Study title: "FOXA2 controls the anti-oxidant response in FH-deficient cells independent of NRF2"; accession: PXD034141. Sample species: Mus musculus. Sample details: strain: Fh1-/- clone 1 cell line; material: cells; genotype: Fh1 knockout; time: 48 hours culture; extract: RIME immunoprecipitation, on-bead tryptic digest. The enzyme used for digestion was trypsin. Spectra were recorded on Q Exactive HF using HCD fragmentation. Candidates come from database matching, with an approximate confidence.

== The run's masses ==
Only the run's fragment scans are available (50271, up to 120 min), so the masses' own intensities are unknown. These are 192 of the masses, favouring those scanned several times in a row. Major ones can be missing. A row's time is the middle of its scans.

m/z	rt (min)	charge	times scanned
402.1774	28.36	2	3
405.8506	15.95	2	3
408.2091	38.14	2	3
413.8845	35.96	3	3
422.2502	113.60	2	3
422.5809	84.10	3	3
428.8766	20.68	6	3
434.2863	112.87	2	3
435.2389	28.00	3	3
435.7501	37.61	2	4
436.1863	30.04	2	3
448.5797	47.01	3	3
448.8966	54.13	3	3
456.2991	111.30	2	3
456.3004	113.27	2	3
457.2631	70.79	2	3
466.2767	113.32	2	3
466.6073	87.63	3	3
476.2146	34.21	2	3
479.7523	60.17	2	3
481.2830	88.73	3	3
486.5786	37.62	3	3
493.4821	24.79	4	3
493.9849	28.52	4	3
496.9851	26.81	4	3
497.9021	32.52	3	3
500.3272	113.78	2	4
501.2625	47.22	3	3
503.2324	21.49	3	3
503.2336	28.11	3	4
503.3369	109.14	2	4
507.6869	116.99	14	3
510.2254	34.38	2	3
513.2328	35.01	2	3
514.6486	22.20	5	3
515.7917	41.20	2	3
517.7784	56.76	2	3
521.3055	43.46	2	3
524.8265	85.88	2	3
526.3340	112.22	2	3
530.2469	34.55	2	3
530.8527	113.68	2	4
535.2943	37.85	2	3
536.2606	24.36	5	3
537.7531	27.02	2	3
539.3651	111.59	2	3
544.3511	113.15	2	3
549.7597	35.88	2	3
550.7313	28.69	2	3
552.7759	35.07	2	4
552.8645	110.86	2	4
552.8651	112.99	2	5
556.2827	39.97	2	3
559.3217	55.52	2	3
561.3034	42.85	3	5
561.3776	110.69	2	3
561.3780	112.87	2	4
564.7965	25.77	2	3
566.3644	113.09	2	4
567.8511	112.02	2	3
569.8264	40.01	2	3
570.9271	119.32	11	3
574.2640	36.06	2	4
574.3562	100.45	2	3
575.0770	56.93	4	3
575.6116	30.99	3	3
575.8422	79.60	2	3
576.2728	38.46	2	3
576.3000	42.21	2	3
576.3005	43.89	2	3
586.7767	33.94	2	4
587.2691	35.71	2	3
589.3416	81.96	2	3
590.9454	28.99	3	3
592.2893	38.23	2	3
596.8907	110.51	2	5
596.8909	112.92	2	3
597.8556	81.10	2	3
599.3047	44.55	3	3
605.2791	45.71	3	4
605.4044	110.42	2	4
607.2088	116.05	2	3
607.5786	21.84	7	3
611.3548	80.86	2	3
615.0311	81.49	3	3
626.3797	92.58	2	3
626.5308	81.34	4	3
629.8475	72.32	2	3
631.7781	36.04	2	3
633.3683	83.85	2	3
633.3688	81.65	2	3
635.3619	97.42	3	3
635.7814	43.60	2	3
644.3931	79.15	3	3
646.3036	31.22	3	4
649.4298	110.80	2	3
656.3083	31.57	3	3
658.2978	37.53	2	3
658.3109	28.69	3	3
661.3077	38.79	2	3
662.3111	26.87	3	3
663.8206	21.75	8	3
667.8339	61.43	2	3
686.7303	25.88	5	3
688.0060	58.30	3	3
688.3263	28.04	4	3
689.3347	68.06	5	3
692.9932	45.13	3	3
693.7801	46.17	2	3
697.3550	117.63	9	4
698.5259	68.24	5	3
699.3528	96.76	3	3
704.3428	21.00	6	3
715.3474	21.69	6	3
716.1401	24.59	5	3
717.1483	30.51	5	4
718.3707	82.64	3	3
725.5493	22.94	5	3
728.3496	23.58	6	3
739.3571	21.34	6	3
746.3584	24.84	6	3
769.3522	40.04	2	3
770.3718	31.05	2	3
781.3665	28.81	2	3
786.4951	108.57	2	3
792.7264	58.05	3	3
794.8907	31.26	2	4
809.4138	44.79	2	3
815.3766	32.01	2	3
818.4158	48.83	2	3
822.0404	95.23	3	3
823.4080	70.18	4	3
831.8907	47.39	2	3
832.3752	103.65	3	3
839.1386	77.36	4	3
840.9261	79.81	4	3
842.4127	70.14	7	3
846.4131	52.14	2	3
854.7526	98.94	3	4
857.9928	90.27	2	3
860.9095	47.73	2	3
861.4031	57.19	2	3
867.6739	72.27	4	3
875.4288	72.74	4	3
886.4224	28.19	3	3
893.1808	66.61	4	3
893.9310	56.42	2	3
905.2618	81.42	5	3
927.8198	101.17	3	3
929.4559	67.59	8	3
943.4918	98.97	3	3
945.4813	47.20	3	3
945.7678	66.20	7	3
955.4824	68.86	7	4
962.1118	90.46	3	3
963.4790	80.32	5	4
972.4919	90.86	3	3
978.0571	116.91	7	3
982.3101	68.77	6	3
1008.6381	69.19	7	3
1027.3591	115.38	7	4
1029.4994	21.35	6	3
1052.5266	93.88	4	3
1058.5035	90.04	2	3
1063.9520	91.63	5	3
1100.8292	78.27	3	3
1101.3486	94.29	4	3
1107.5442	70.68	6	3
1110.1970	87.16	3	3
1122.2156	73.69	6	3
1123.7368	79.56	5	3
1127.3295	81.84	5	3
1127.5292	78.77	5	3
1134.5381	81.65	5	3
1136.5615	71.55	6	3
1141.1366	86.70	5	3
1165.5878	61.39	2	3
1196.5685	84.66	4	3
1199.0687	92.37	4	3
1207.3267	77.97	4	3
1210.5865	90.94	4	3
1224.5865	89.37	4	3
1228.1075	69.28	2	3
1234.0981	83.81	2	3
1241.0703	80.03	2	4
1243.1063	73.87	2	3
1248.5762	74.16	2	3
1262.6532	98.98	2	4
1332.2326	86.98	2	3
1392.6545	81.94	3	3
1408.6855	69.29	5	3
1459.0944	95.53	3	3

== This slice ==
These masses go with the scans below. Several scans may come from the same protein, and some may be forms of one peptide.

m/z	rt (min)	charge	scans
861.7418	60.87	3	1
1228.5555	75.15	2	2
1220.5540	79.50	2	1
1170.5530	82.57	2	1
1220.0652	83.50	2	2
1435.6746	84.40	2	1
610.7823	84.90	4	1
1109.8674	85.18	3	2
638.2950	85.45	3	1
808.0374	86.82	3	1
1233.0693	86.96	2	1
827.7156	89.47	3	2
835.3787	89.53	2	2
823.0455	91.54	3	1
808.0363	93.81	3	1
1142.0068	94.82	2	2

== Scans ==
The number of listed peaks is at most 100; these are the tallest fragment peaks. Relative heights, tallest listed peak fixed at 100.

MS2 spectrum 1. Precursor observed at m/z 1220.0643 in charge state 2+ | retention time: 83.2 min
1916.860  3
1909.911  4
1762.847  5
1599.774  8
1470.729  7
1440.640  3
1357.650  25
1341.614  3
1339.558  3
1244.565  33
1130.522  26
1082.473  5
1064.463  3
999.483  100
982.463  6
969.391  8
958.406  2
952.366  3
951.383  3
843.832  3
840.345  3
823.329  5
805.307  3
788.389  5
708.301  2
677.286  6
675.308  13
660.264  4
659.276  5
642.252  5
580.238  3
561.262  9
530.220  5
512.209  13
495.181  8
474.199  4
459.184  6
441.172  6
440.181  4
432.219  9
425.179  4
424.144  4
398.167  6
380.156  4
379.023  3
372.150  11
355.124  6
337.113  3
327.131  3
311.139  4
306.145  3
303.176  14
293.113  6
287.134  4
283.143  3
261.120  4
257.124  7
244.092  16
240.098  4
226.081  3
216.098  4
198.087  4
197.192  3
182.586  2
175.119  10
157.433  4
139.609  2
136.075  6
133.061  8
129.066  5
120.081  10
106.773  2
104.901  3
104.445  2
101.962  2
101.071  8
ID: DQQSAFYEILNMPNLNEEQR
Probability correct: 99%
Annotated peaks: imm Q (101.071); imm F (120.081); imm Y (136.075); y1 (175.119); a2 (216.098); b2-H2O (226.081); b2 (244.092); internal-QQ (257.124); internal-FY-CO (283.143); internal-QSA (287.134); internal-YE (293.113); y2 (303.176); internal-SAF (306.145); internal-FY (311.139); b3-NH3 (355.124); b3 (372.150); y3 (432.219); internal-FYE (440.181); b4-H2O (441.172); b4 (459.184); b5-H2O (512.209); b5 (530.220); y4 (561.262); b6-H2O (659.276); b6-NH3 (660.264); y5 (675.308); b6 (677.286); y6 (788.389); b7-NH3 (823.329); b7 (840.345); b8-H2O (951.383); b8-NH3 (952.366); b8 (969.391); y8-NH3 (982.463); y8 (999.483); b9-H2O (1064.463); b9 (1082.473); y9 (1130.522); y10 (1244.565); y11 (1357.650); b12 (1440.640); y12 (1470.729); y13 (1599.774); y14 (1762.847); y15 (1909.911)

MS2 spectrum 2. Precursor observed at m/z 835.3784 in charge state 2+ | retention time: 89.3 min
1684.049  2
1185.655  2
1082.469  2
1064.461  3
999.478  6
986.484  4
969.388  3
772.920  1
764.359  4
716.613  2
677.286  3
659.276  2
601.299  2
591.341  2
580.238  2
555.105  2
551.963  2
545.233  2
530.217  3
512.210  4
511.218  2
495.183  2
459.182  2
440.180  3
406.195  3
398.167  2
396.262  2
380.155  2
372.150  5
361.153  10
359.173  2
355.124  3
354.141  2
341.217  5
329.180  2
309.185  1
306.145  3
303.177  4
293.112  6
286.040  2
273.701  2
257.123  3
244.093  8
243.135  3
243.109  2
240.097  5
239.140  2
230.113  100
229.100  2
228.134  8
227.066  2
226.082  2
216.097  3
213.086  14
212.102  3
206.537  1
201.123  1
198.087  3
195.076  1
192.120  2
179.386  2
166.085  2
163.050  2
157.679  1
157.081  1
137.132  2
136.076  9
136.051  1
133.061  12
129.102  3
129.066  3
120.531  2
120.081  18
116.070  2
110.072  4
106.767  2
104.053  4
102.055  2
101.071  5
Relative to scan 1, this peptide measures about 769.37 Da lighter. The peaks in common include that scan's b2, b3, b4, b5, b6, b8 and b9. Shifted by that mass: scan 1's y8 to 230.113 (y2 here), y9 to 361.153 (y3 here).
ID: DQQSAFYEILNMPN
Probability correct: 99%
Annotated peaks: imm Q (101.071); imm E (102.055); imm M (104.053); imm F (120.081); y1 (133.061); imm Y (136.076); y2-H2O (212.102); y2-NH3 (213.086); a2 (216.097); b2-H2O (226.082); b2-NH3 (227.066); internal-LN (228.134); internal-MP (229.100); y2 (230.113); internal-EI (243.135); b2 (244.093); internal-QQ (257.123); internal-YE (293.112); internal-SAF (306.145); internal-ILN (341.217); b3-H2O (354.141); b3-NH3 (355.124); internal-LNM (359.173); y3 (361.153); b3 (372.150); internal-YEI (406.195); internal-FYE (440.180); b4 (459.182); internal-AFYE (511.218); b5-H2O (512.210); b5 (530.217); b6-H2O (659.276); b6 (677.286); b8 (969.388); b9-H2O (1064.461); b9 (1082.469)

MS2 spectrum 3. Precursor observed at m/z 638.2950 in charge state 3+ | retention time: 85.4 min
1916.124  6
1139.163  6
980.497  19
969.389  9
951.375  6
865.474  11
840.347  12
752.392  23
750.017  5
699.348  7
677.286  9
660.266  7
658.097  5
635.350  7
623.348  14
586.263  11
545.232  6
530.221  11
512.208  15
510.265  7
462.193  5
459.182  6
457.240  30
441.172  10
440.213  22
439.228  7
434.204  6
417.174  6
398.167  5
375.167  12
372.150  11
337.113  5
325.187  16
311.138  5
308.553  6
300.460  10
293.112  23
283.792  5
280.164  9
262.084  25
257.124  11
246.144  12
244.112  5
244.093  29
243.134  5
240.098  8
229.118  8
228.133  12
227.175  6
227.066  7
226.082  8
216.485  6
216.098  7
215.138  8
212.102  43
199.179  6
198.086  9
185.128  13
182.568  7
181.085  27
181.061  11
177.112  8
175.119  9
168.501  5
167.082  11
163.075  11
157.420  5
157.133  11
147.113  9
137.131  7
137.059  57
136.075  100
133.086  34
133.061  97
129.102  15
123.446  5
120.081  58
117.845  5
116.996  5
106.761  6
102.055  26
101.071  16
Compared with scan 2, the neutral mass is about 243.12 Da heavier. Recurring here: that scan's b2, b3, b4, b5, b6, b8 and y1.
ID: DQQSAFYEILNM(ox)PNLN
Probability correct: 99%
Annotated peaks: imm Q (101.071); imm E (102.055); imm F (120.081); y1 (133.061); imm Y (136.075); internal-IL-CO (199.179); internal-PN (212.102); internal-EI-CO (215.138); a2 (216.098); b2-H2O (226.082); b2-NH3 (227.066); internal-IL (227.175); y2-H2O (228.133); y2-NH3 (229.118); internal-EI (243.134); b2 (244.093); y2 (246.144); internal-QQ (257.124); internal-NM(ox) (262.084); internal-YE (293.112); internal-FY (311.138); internal-PNL (325.187); b3 (372.150); internal-LNM(ox) (375.167); internal-QSAF (434.204); y4-H2O (439.228); y4-NH3 (440.213); b4-H2O (441.172); y4 (457.240); b4 (459.182); b5-H2O (512.208); b5 (530.221); b6-NH3 (660.266); b6 (677.286); b7 (840.347); b8-H2O (951.375); b8 (969.389)

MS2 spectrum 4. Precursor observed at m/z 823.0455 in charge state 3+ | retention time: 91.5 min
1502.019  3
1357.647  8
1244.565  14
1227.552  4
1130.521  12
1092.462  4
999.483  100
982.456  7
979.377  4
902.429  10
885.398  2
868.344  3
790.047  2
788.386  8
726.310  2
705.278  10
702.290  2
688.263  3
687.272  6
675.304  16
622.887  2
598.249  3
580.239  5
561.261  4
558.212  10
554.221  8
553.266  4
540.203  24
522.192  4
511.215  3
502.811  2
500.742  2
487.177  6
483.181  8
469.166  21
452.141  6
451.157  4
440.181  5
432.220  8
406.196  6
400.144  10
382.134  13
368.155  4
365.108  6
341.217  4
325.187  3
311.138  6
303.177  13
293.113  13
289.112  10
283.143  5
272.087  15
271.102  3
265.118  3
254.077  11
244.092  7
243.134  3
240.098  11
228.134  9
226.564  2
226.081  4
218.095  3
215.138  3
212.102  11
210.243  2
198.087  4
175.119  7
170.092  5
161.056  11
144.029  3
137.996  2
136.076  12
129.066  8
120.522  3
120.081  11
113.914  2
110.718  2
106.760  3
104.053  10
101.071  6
Against scan 1, this peptide measures about 28.00 Da heavier. Shared peaks include scan 1's y3, y4, y5, y6, y8, y9, y10 and y11. Shifted by that mass: that scan's b2 to 272.087, b3 to 400.144, b4 to 487.177, b5 to 558.212, b6 to 705.278.
ID: (fo)-DQQSAFYEILNMPNLNEEQR
Probability correct: 85%
Annotated peaks: imm Q (101.071); imm M (104.053); imm F (120.081); imm Y (136.076); b1 (144.029); y1 (175.119); internal-PN (212.102); internal-EI-CO (215.138); internal-LN (228.134); internal-EI (243.134); a2 (244.092); b2-H2O (254.077); internal-YE-CO (265.118); b2 (272.087); internal-FY-CO (283.143); internal-YE (293.113); y2 (303.177); internal-FY (311.138); internal-PNL (325.187); internal-ILN (341.217); b3-H2O (382.134); b3 (400.144); internal-YEI (406.196); y3 (432.220); internal-FYE (440.181); b4-H2O (469.166); b4 (487.177); internal-AFYE (511.215); b5-H2O (540.203); internal-FYEI (553.266); b5 (558.212); y4 (561.261); y5 (675.304); b6-H2O (687.272); b6 (705.278); y6 (788.386); b7 (868.344); y7-NH3 (885.398); y7 (902.429); b8-H2O (979.377); y8-NH3 (982.456); y8 (999.483); b9-H2O (1092.462); y9 (1130.521); y10 (1244.565); y11 (1357.647)

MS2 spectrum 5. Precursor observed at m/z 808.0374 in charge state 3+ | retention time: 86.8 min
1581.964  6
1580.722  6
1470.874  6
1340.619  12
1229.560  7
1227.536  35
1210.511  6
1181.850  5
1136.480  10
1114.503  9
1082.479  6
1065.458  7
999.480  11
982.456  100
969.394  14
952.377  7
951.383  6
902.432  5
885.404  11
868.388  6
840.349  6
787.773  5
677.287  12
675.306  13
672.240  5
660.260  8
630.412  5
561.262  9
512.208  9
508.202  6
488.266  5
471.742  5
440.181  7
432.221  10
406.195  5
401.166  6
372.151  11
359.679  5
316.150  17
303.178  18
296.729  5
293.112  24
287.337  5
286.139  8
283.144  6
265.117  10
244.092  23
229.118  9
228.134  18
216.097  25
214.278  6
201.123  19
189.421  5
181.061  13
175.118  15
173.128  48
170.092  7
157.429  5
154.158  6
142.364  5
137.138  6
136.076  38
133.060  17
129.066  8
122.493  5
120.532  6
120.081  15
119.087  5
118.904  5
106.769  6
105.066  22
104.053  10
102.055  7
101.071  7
ID: not identified

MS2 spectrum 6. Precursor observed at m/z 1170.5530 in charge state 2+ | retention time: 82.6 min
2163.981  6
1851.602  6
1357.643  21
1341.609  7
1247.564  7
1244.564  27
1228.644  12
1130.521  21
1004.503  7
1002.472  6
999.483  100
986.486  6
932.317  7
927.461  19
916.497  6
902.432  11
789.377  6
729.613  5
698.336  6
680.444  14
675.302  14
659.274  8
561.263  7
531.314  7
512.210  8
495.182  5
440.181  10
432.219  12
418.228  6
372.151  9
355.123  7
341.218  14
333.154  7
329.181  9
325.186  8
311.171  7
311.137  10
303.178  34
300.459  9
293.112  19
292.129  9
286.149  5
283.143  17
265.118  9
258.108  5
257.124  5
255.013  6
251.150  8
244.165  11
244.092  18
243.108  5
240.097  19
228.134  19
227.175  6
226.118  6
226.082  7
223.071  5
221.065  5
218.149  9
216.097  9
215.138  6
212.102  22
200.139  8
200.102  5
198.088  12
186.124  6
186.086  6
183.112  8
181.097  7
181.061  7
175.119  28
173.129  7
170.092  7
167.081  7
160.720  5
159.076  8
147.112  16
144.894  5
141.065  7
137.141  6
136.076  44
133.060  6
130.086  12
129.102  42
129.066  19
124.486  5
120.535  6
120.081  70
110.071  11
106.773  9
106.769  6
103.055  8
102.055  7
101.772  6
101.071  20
Relative to scan 1, the neutral mass is about 99.02 Da lighter. The peaks in common include scan 1's y1, y2, y3, y4, y5 and y8. Shifted by that mass: scan 1's b12 to 1341.609 (b11 here).
ID: QQSAFYEILNM(ox)PNLNEEQR
Probability correct: 90%
Annotated peaks: a1 (101.071); imm E (102.055); imm F (120.081); imm Y (136.076); y1 (175.119); b2-NH3 (240.097); b2 (257.124); y2-NH3 (286.149); y2 (303.178); internal-PNL (325.186); internal-ILN (341.218); y3 (432.219); internal-FYE (440.181); y4 (561.263); y5 (675.302); y7 (902.432); y8 (999.483); b11 (1341.609)

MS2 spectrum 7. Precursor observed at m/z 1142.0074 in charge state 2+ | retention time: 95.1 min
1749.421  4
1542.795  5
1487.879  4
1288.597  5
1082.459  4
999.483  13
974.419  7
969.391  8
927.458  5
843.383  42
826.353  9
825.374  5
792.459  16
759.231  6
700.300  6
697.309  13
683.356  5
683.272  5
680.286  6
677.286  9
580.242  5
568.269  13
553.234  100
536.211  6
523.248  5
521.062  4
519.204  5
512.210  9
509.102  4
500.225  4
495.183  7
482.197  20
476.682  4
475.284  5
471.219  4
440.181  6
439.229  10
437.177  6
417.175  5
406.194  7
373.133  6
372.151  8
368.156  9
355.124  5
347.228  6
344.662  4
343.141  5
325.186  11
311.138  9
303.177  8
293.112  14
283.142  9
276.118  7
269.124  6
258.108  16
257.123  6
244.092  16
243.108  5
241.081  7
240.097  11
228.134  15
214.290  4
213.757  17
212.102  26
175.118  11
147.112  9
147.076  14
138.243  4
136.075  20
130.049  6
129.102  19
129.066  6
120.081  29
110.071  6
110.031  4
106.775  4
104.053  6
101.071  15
Relative to scan 1, this peptide measures about 156.11 Da lighter. Recurring here: that scan's b2, b3, b6 and b8. Shifted by that mass: that scan's y5 to 519.204 (y4 here), y8 to 843.383 (y7 here), y9 to 974.419 (y8 here).
ID: DQQSAFYEILNMPNLNEEQ
Probability correct: 99%
Annotated peaks: imm Q (101.071); imm M (104.053); imm F (120.081); y1-H2O (129.066); y1-NH3 (130.049); imm Y (136.075); y1 (147.076); b2 (244.092); y2-H2O (258.108); y2 (276.118); internal-PNL (325.186); internal-NMP (343.141); b3-NH3 (355.124); b3 (372.151); internal-NEE (373.133); internal-YEI (406.194); internal-PNLN (439.229); internal-FYE (440.181); internal-NLNE (471.219); b5-H2O (512.210); y4 (519.204); internal-PNLNE (568.269); b6 (677.286); internal-PNLNEE (697.309); y7-H2O (825.374); y7-NH3 (826.353); y7 (843.383); b8 (969.391); y8 (974.419)

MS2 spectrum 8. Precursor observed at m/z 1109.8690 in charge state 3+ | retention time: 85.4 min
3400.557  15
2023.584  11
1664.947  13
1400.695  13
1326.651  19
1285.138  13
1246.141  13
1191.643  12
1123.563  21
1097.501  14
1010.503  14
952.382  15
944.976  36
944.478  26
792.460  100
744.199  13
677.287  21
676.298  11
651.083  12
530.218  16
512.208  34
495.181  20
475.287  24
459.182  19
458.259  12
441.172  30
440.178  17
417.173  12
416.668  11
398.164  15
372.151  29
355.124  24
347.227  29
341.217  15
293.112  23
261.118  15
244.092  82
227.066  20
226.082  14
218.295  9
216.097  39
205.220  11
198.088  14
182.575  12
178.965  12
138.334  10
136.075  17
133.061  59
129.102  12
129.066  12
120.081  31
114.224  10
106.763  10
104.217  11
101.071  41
Compared with scan 1, this peptide measures about 888.47 Da heavier. The peaks in common include that scan's b2, b3, b4, b5 and b6. Shifted by that mass: scan 1's y2 to 1191.643 (y10 here).
ID: DQQSAFYEILNMPNLNEEQRN(deam)GFIQSLK
Probability correct: 90%
Annotated peaks: imm Q (101.071); imm F (120.081); y1-H2O (129.102); imm Y (136.075); a2 (216.097); b2-H2O (226.082); b2-NH3 (227.066); b2 (244.092); internal-YE (293.112); internal-ILN (341.217); y3 (347.227); b3-NH3 (355.124); b3 (372.151); internal-FYE (440.178); b4-H2O (441.172); y4-NH3 (458.259); b4 (459.182); y4 (475.287); b5-H2O (512.208); b5 (530.218); b6 (677.287); y7 (792.460); y16++ (944.478); y16++ iso1 (944.976); y19++ (1123.563); y10 (1191.643)

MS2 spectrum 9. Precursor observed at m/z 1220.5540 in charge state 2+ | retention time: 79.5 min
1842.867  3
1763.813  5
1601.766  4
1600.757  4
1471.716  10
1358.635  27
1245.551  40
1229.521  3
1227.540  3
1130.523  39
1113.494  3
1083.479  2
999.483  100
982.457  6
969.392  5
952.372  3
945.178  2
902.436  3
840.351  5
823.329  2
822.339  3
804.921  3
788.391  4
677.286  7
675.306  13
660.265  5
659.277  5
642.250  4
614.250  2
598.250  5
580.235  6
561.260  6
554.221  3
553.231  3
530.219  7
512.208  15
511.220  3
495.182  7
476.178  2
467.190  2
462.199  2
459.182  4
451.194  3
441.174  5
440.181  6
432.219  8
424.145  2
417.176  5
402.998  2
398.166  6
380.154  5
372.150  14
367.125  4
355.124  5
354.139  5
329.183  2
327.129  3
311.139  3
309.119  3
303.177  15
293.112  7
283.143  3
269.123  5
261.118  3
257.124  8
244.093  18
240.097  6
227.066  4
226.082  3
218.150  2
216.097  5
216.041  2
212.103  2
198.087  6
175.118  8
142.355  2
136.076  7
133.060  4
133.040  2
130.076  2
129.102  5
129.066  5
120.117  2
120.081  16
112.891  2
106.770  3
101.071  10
Against scan 1, the neutral mass is about 0.98 Da heavier. Recurring here: that scan's y1, y2, y3, y4, y5, y6, y8 and y9. Moved by the same mass: scan 1's y10 to 1245.551, y11 to 1358.635, y12 to 1471.716, y13 to 1600.757, y14 to 1763.813.
ID: DQQSAFYEILN(deam)MPNLNEEQR
Probability correct: 99%
Annotated peaks: imm Q (101.071); imm F (120.081); imm Y (136.076); y1 (175.118); internal-PN (212.103); a2 (216.097); b2-H2O (226.082); b2-NH3 (227.066); b2 (244.093); internal-QQ (257.124); internal-FY-CO (283.143); internal-YE (293.112); y2 (303.177); internal-FY (311.139); b3-H2O (354.139); b3-NH3 (355.124); b3 (372.150); y3 (432.219); internal-FYE (440.181); b4-H2O (441.174); b4 (459.182); internal-AFYE (511.220); b5-H2O (512.208); b5 (530.219); y4 (561.260); b6-H2O (659.277); b6-NH3 (660.265); y5 (675.306); b6 (677.286); y6 (788.391); b7-H2O (822.339); b7-NH3 (823.329); b7 (840.351); y7 (902.436); b8-NH3 (952.372); b8 (969.392); y8-NH3 (982.457); y8 (999.483); y9-NH3 (1113.494); y9 (1130.523); y10-H2O (1227.540); y10 (1245.551); y11 (1358.635); y12 (1471.716); y13 (1600.757); y13 iso1 (1601.766); y14 (1763.813)

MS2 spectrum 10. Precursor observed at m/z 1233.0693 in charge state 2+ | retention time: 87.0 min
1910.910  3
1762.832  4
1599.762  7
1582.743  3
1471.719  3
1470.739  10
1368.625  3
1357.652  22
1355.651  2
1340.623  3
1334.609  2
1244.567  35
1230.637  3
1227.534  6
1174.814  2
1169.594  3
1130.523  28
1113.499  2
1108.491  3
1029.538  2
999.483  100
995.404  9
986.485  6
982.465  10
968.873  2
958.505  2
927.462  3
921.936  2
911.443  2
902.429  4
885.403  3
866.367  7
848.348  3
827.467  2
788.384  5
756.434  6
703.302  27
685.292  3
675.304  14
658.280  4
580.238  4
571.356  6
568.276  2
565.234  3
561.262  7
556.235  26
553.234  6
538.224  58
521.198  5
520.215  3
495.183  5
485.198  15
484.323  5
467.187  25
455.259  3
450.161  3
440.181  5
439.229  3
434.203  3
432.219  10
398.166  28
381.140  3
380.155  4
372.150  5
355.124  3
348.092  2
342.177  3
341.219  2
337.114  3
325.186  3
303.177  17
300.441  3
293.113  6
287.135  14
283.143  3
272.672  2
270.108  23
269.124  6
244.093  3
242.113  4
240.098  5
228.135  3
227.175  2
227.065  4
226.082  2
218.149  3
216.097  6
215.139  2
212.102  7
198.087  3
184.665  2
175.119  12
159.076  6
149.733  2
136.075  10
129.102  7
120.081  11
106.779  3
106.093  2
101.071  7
Relative to scan 1, this peptide measures about 26.01 Da heavier. Recurring here: that scan's y6, y8, y9, y10, y11, y12, y13 and y14. Moved by the same mass: scan 1's b2 to 270.108, b3 to 398.166, b4 to 485.198, b5 to 556.235, b6 to 703.302.
ID: (+26)-DQQSAFYEILNMPNLNEEQR
Probability correct: 90%
Annotated peaks: imm Q (101.071); imm F (120.081); imm Y (136.075); internal-SA (159.076); y1 (175.119); internal-QS-H2O (198.087); internal-PN (212.102); internal-QS (216.097); internal-NE-H2O (226.082); internal-IL (227.175); internal-LN (228.135); a2 (242.113); internal-NE (244.093); internal-QSA-H2O (269.124); b2 (270.108); internal-QSA (287.135); internal-YE (293.113); y2 (303.177); internal-PNL (325.186); internal-ILN (341.219); internal-NLN (342.177); b3-H2O (380.155); b3-NH3 (381.140); b3 (398.166); y3 (432.219); internal-QSAF (434.203); internal-PNLN (439.229); internal-FYE (440.181); b4-H2O (467.187); b4 (485.198); b5-H2O (538.224); b5 (556.235); y4 (561.262); y5-NH3 (658.280); y5 (675.304); b6-H2O (685.292); b6 (703.302); y6 (788.384); b7-H2O (848.348); b7 (866.367); y7-NH3 (885.403); y7 (902.429); y8-NH3 (982.465); b8 (995.404); y8 (999.483); b9 (1108.491); y9-NH3 (1113.499); y9 (1130.523); y10-NH3 (1227.534); y10 (1244.567); y11-NH3 (1340.623); y11 (1357.652); y12 (1470.739); y13-NH3 (1582.743); y13 (1599.762); y14 (1762.832)

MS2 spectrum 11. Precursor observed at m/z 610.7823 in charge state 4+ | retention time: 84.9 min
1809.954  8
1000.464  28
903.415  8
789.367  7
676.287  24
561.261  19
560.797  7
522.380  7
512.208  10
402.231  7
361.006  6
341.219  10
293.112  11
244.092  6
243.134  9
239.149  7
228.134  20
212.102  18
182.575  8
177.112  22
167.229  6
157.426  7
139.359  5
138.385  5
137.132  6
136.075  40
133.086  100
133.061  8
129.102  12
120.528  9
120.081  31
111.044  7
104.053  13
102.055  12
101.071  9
Compared with scan 1, the neutral mass is about 0.99 Da heavier. The peaks in common include that scan's b2 and y4. Shifted by that mass: scan 1's y5 to 676.287, y6 to 789.367, y8 to 1000.464.
ID: DQQSAFYEILNMPNLN(deam)EEQR
Probability correct: 90%
Annotated peaks: imm Q (101.071); imm E (102.055); imm M (104.053); imm F (120.081); imm Y (136.075); b2 (244.092); internal-ILN (341.219); b5-H2O (512.208); y4 (561.261); y5 (676.287); y6 (789.367); y7 (903.415); y8 (1000.464)

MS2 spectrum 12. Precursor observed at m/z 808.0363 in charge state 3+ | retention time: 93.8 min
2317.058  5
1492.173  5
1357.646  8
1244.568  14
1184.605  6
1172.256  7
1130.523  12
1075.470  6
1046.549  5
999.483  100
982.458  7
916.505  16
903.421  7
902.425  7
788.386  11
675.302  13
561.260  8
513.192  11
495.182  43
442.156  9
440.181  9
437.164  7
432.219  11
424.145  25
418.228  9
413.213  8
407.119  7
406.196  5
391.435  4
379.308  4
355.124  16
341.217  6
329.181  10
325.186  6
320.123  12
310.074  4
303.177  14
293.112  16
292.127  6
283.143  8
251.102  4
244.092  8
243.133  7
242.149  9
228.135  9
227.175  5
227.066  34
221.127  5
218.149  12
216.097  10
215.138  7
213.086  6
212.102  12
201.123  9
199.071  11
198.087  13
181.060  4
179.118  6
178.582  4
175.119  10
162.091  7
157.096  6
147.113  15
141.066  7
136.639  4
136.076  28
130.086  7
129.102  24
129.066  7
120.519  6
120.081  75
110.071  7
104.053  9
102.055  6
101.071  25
Against scan 1, this peptide measures about 17.03 Da lighter. Shared peaks include that scan's y3, y4, y5, y6, y8, y9, y10 and y11. Shifted by that mass: that scan's b3 to 355.124, b4 to 442.156, b5 to 513.192.
ID: DQQ(-nh3)SAFYEILNMPNLNEEQR
Probability correct: 60%
Other possibilities: DQ(-nh3)QSAFYEILNMPNLNEEQR (10%)
Annotated peaks (top candidate): imm Q (101.071); imm E (102.055); imm M (104.053); imm F (120.081); imm Y (136.076); y1 (175.119); internal-Q(-nh3)S-H2O (181.060); internal-Q(-nh3)S (199.071); internal-PN (212.102); internal-EI-CO (215.138); a2 (216.097); b2-NH3 (227.066); internal-IL (227.175); internal-LN (228.135); internal-EI (243.133); b2 (244.092); internal-YE (293.112); y2 (303.177); internal-PNL (325.186); internal-ILN (341.217); b3 (355.124); internal-YEI (406.196); b4-H2O (424.145); y3 (432.219); internal-FYE (440.181); b4 (442.156); b5-H2O (495.182); b5 (513.192); y4 (561.260); y5 (675.302); y6 (788.386); y7 (902.425); y7 iso1 (903.421); y8-NH3 (982.458); y8 (999.483); y9 (1130.523); y10 (1244.568); y11 (1357.646)

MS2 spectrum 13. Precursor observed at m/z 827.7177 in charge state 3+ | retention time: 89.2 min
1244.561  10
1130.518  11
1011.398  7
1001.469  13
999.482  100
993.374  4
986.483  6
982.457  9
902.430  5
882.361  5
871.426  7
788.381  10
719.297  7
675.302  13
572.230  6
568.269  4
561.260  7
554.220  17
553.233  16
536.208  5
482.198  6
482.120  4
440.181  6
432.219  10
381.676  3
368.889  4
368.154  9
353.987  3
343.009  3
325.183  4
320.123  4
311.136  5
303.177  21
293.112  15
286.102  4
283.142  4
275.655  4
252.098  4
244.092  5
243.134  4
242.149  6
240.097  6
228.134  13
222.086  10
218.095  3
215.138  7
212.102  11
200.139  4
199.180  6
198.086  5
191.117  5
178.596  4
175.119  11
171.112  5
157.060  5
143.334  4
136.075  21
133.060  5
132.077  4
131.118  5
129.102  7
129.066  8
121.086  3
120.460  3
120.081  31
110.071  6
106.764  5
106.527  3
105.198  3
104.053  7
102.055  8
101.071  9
Against scan 1, the neutral mass is about 42.02 Da heavier. Recurring here: scan 1's y2, y3, y4, y5, y6, y8, y9 and y10. Moved by the same mass: scan 1's b2 to 286.102, b5 to 572.230, b6 to 719.297, b7 to 882.361, b8 to 1011.398.
ID: (ac)-DQQSAFYEILNMPNLNEEQR
Probability correct: 85%
Annotated peaks: imm Q (101.071); imm E (102.055); imm M (104.053); imm F (120.081); imm F iso1 (121.086); imm Y (136.075); y1 (175.119); internal-LN-CO (200.139); internal-PN (212.102); internal-EI-CO (215.138); internal-LN (228.134); internal-EI (243.134); internal-NE (244.092); internal-FY-CO (283.142); b2 (286.102); internal-YE (293.112); y2 (303.177); internal-FY (311.136); internal-PNL (325.183); y3 (432.219); internal-FYE (440.181); b5-H2O (554.220); y4 (561.260); internal-PNLNE (568.269); b5 (572.230); y5 (675.302); b6 (719.297); y6 (788.381); b7 (882.361); y7 (902.430); y8-NH3 (982.457); y8 (999.482); b8 (1011.398); y9 (1130.518); y10 (1244.561)

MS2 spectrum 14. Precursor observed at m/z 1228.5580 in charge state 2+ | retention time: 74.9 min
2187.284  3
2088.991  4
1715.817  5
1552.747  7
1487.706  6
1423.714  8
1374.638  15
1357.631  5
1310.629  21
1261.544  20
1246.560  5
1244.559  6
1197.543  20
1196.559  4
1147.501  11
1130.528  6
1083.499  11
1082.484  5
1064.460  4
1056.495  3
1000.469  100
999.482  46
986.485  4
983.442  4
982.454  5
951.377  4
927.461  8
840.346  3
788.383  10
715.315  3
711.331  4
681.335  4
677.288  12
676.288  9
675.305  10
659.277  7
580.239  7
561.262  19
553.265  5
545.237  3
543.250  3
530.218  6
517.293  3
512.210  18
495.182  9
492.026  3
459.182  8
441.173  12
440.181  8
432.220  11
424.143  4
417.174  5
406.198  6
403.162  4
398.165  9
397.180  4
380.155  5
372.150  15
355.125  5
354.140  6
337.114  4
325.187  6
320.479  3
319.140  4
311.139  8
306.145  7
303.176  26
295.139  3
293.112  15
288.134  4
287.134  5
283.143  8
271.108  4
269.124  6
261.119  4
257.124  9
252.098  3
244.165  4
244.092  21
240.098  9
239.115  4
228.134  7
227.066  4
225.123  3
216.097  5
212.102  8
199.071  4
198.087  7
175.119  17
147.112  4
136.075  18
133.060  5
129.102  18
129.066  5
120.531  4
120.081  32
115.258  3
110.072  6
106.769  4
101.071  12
Compared with scan 11, the neutral mass is about 16.00 Da heavier. The peaks in common include that scan's b2, y4 and y8.
ID: DQQSAFYEILNM(ox)PN(deam)LNEEQR
Probability correct: 80%
Other possibilities: DQQSAFYEILNM(ox)PNLN(deam)EEQR (15%)
Annotated peaks (top candidate): imm Q (101.071); imm F (120.081); imm Y (136.075); y1 (175.119); a2 (216.097); b2-NH3 (227.066); internal-LN (228.134); b2 (244.092); internal-QQ (257.124); internal-QSA-H2O (269.124); internal-FY-CO (283.143); internal-QSA (287.134); internal-SAF-H2O (288.134); internal-YE (293.112); y2 (303.176); internal-SAF (306.145); internal-FY (311.139); b3-H2O (354.140); b3-NH3 (355.125); b3 (372.150); internal-YEI (406.198); y3 (432.220); internal-FYE (440.181); b4-H2O (441.173); b4 (459.182); b5-H2O (512.210); b5 (530.218); y4-H2O (543.250); internal-FYEI (553.265); y4 (561.262); b6-H2O (659.277); y5 (675.305); b6 (677.288); y6 (788.383); b7 (840.346); b8-H2O (951.377); y8-H2O (982.454); y8-NH3 (983.442); y8 (1000.469); b9-H2O (1064.460); b9 (1082.484); y9-CH4SO (1083.499); y9 (1147.501); parent-CH4SO++ (1196.559); y10-CH4SO (1197.543); y10 (1261.544); y11-CH4SO (1310.629); y11 (1374.638); y12-CH4SO (1423.714); y12 (1487.706); y13-CH4SO (1552.747); y14-CH4SO (1715.817)

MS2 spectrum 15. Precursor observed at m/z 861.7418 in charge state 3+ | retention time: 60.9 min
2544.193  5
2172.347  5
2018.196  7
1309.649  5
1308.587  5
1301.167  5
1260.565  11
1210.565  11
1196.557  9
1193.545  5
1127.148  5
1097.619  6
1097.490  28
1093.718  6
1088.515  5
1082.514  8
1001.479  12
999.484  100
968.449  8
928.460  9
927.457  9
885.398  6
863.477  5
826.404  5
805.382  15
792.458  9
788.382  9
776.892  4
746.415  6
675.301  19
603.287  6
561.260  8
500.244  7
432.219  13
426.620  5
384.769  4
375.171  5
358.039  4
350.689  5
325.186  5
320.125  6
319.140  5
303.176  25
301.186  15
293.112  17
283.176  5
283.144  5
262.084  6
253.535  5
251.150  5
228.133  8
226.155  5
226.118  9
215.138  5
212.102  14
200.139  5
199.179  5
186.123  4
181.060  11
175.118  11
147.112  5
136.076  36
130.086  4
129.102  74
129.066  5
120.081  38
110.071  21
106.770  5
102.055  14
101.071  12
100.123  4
Relative to scan 6, the neutral mass is about 243.11 Da heavier. Recurring here: that scan's y1, y2, y3, y4, y5 and y8. Moved by the same mass: that scan's b2 to 500.244 (b4 here).
ID: KDQQSAFYEILNM(ox)PNLNEEQR
Probability correct: 99%
Annotated peaks: imm Q (101.071); imm E (102.055); imm F (120.081); imm Y (136.076); y1 (175.118); internal-LN-CO (200.139); internal-PN (212.102); b2-H2O (226.118); internal-LN (228.133); internal-NM(ox) (262.084); internal-YE (293.112); y2 (303.176); internal-PNL (325.186); internal-LNM(ox) (375.171); y3 (432.219); b4 (500.244); y4 (561.260); y5 (675.301); y6 (788.382); b7 (805.382); y7-NH3 (885.398); b8 (968.449); y8 (999.484); y9-CH4SO (1082.514); b9 (1097.490); b10-NH3 (1193.545); y10-CH4SO (1196.557); b10 (1210.565); y10 (1260.565); y11-CH4SO (1309.649)

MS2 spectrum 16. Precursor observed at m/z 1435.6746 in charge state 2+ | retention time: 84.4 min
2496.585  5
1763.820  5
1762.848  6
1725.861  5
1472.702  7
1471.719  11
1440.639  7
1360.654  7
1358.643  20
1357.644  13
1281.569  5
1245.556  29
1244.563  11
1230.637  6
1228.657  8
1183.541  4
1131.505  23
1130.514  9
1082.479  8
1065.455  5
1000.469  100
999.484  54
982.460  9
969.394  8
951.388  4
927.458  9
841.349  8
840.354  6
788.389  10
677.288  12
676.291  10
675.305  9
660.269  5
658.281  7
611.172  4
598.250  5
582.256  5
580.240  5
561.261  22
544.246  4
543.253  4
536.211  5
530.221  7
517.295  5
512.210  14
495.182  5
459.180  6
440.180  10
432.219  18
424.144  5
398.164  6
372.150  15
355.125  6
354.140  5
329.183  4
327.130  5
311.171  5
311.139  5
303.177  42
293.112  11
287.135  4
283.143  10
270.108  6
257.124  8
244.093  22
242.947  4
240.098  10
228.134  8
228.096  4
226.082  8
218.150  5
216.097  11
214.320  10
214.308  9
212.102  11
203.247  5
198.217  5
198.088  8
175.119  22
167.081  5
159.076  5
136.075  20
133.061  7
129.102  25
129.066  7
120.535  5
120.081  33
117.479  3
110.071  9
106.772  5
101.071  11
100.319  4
Against scan 1, the neutral mass is about 431.22 Da heavier. The peaks in common include that scan's b3, b4, b5, b6, b7, b8, b9 and b12.
ID: DQQSAFYEILNMPNLNEEQRNGFI
Probability correct: 90%
Annotated peaks: imm Q (101.071); imm F (120.081); imm Y (136.075); a2 (216.097); b2-H2O (226.082); b2 (244.093); internal-QSA (287.135); b3-H2O (354.140); b3-NH3 (355.125); b3 (372.150); internal-FYE (440.180); b4 (459.180); b5-H2O (512.210); b5 (530.221); internal-EEQR (543.253); b6-NH3 (660.269); b6 (677.288); b7 (840.354); b8-H2O (951.388); b8 (969.394); b9-NH3 (1065.455); b9 (1082.479); b12 (1440.639)

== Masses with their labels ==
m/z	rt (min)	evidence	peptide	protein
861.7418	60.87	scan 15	KDQQSAFYEILNM(ox)PNLNEEQR	spa of Staphylococcus aureus, a contaminant
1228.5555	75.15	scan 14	DQQSAFYEILNM(ox)PN(deam)LNEEQR (site uncertain)	spa of Staphylococcus aureus, a contaminant
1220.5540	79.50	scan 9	DQQSAFYEILN(deam)MPNLNEEQR	spa of Staphylococcus aureus, a contaminant
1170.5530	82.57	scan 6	QQSAFYEILNM(ox)PNLNEEQR	spa of Staphylococcus aureus, a contaminant
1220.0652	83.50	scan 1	DQQSAFYEILNMPNLNEEQR	spa of Staphylococcus aureus, a contaminant
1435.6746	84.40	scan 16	DQQSAFYEILNMPNLNEEQRNGFI	spa of Staphylococcus aureus, a contaminant
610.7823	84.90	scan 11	DQQSAFYEILNMPNLN(deam)EEQR	spa of Staphylococcus aureus, a contaminant
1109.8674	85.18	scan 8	DQQSAFYEILNMPNLNEEQRN(deam)GFIQSLK	spa of Staphylococcus aureus, a contaminant
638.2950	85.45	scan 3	DQQSAFYEILNM(ox)PNLN	spa of Staphylococcus aureus, a contaminant
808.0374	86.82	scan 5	not assigned	-
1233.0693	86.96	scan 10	(+26)-DQQSAFYEILNMPNLNEEQR	spa of Staphylococcus aureus, a contaminant
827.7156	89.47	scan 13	(ac)-DQQSAFYEILNMPNLNEEQR	spa of Staphylococcus aureus, a contaminant
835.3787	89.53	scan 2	DQQSAFYEILNMPN	spa of Staphylococcus aureus, a contaminant
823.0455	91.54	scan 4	(fo)-DQQSAFYEILNMPNLNEEQR	spa of Staphylococcus aureus, a contaminant
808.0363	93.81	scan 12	DQQ(-nh3)SAFYEILNMPNLNEEQR (uncertain)	spa of Staphylococcus aureus, a contaminant, if the peptide is right
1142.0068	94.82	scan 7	DQQSAFYEILNMPNLNEEQ	spa of Staphylococcus aureus, a contaminant

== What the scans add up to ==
- Scans 1, 2, 3, 4, 6, 7, 8, 9, 10, 11, 13, 14, 15 and 16: 8 peptides of Immunoglobulin G-binding protein A (spa, P38507, Staphylococcus aureus), a common contaminant. These scans cover residues 102-130 of its 508 residues. Scan 12 may belong here too.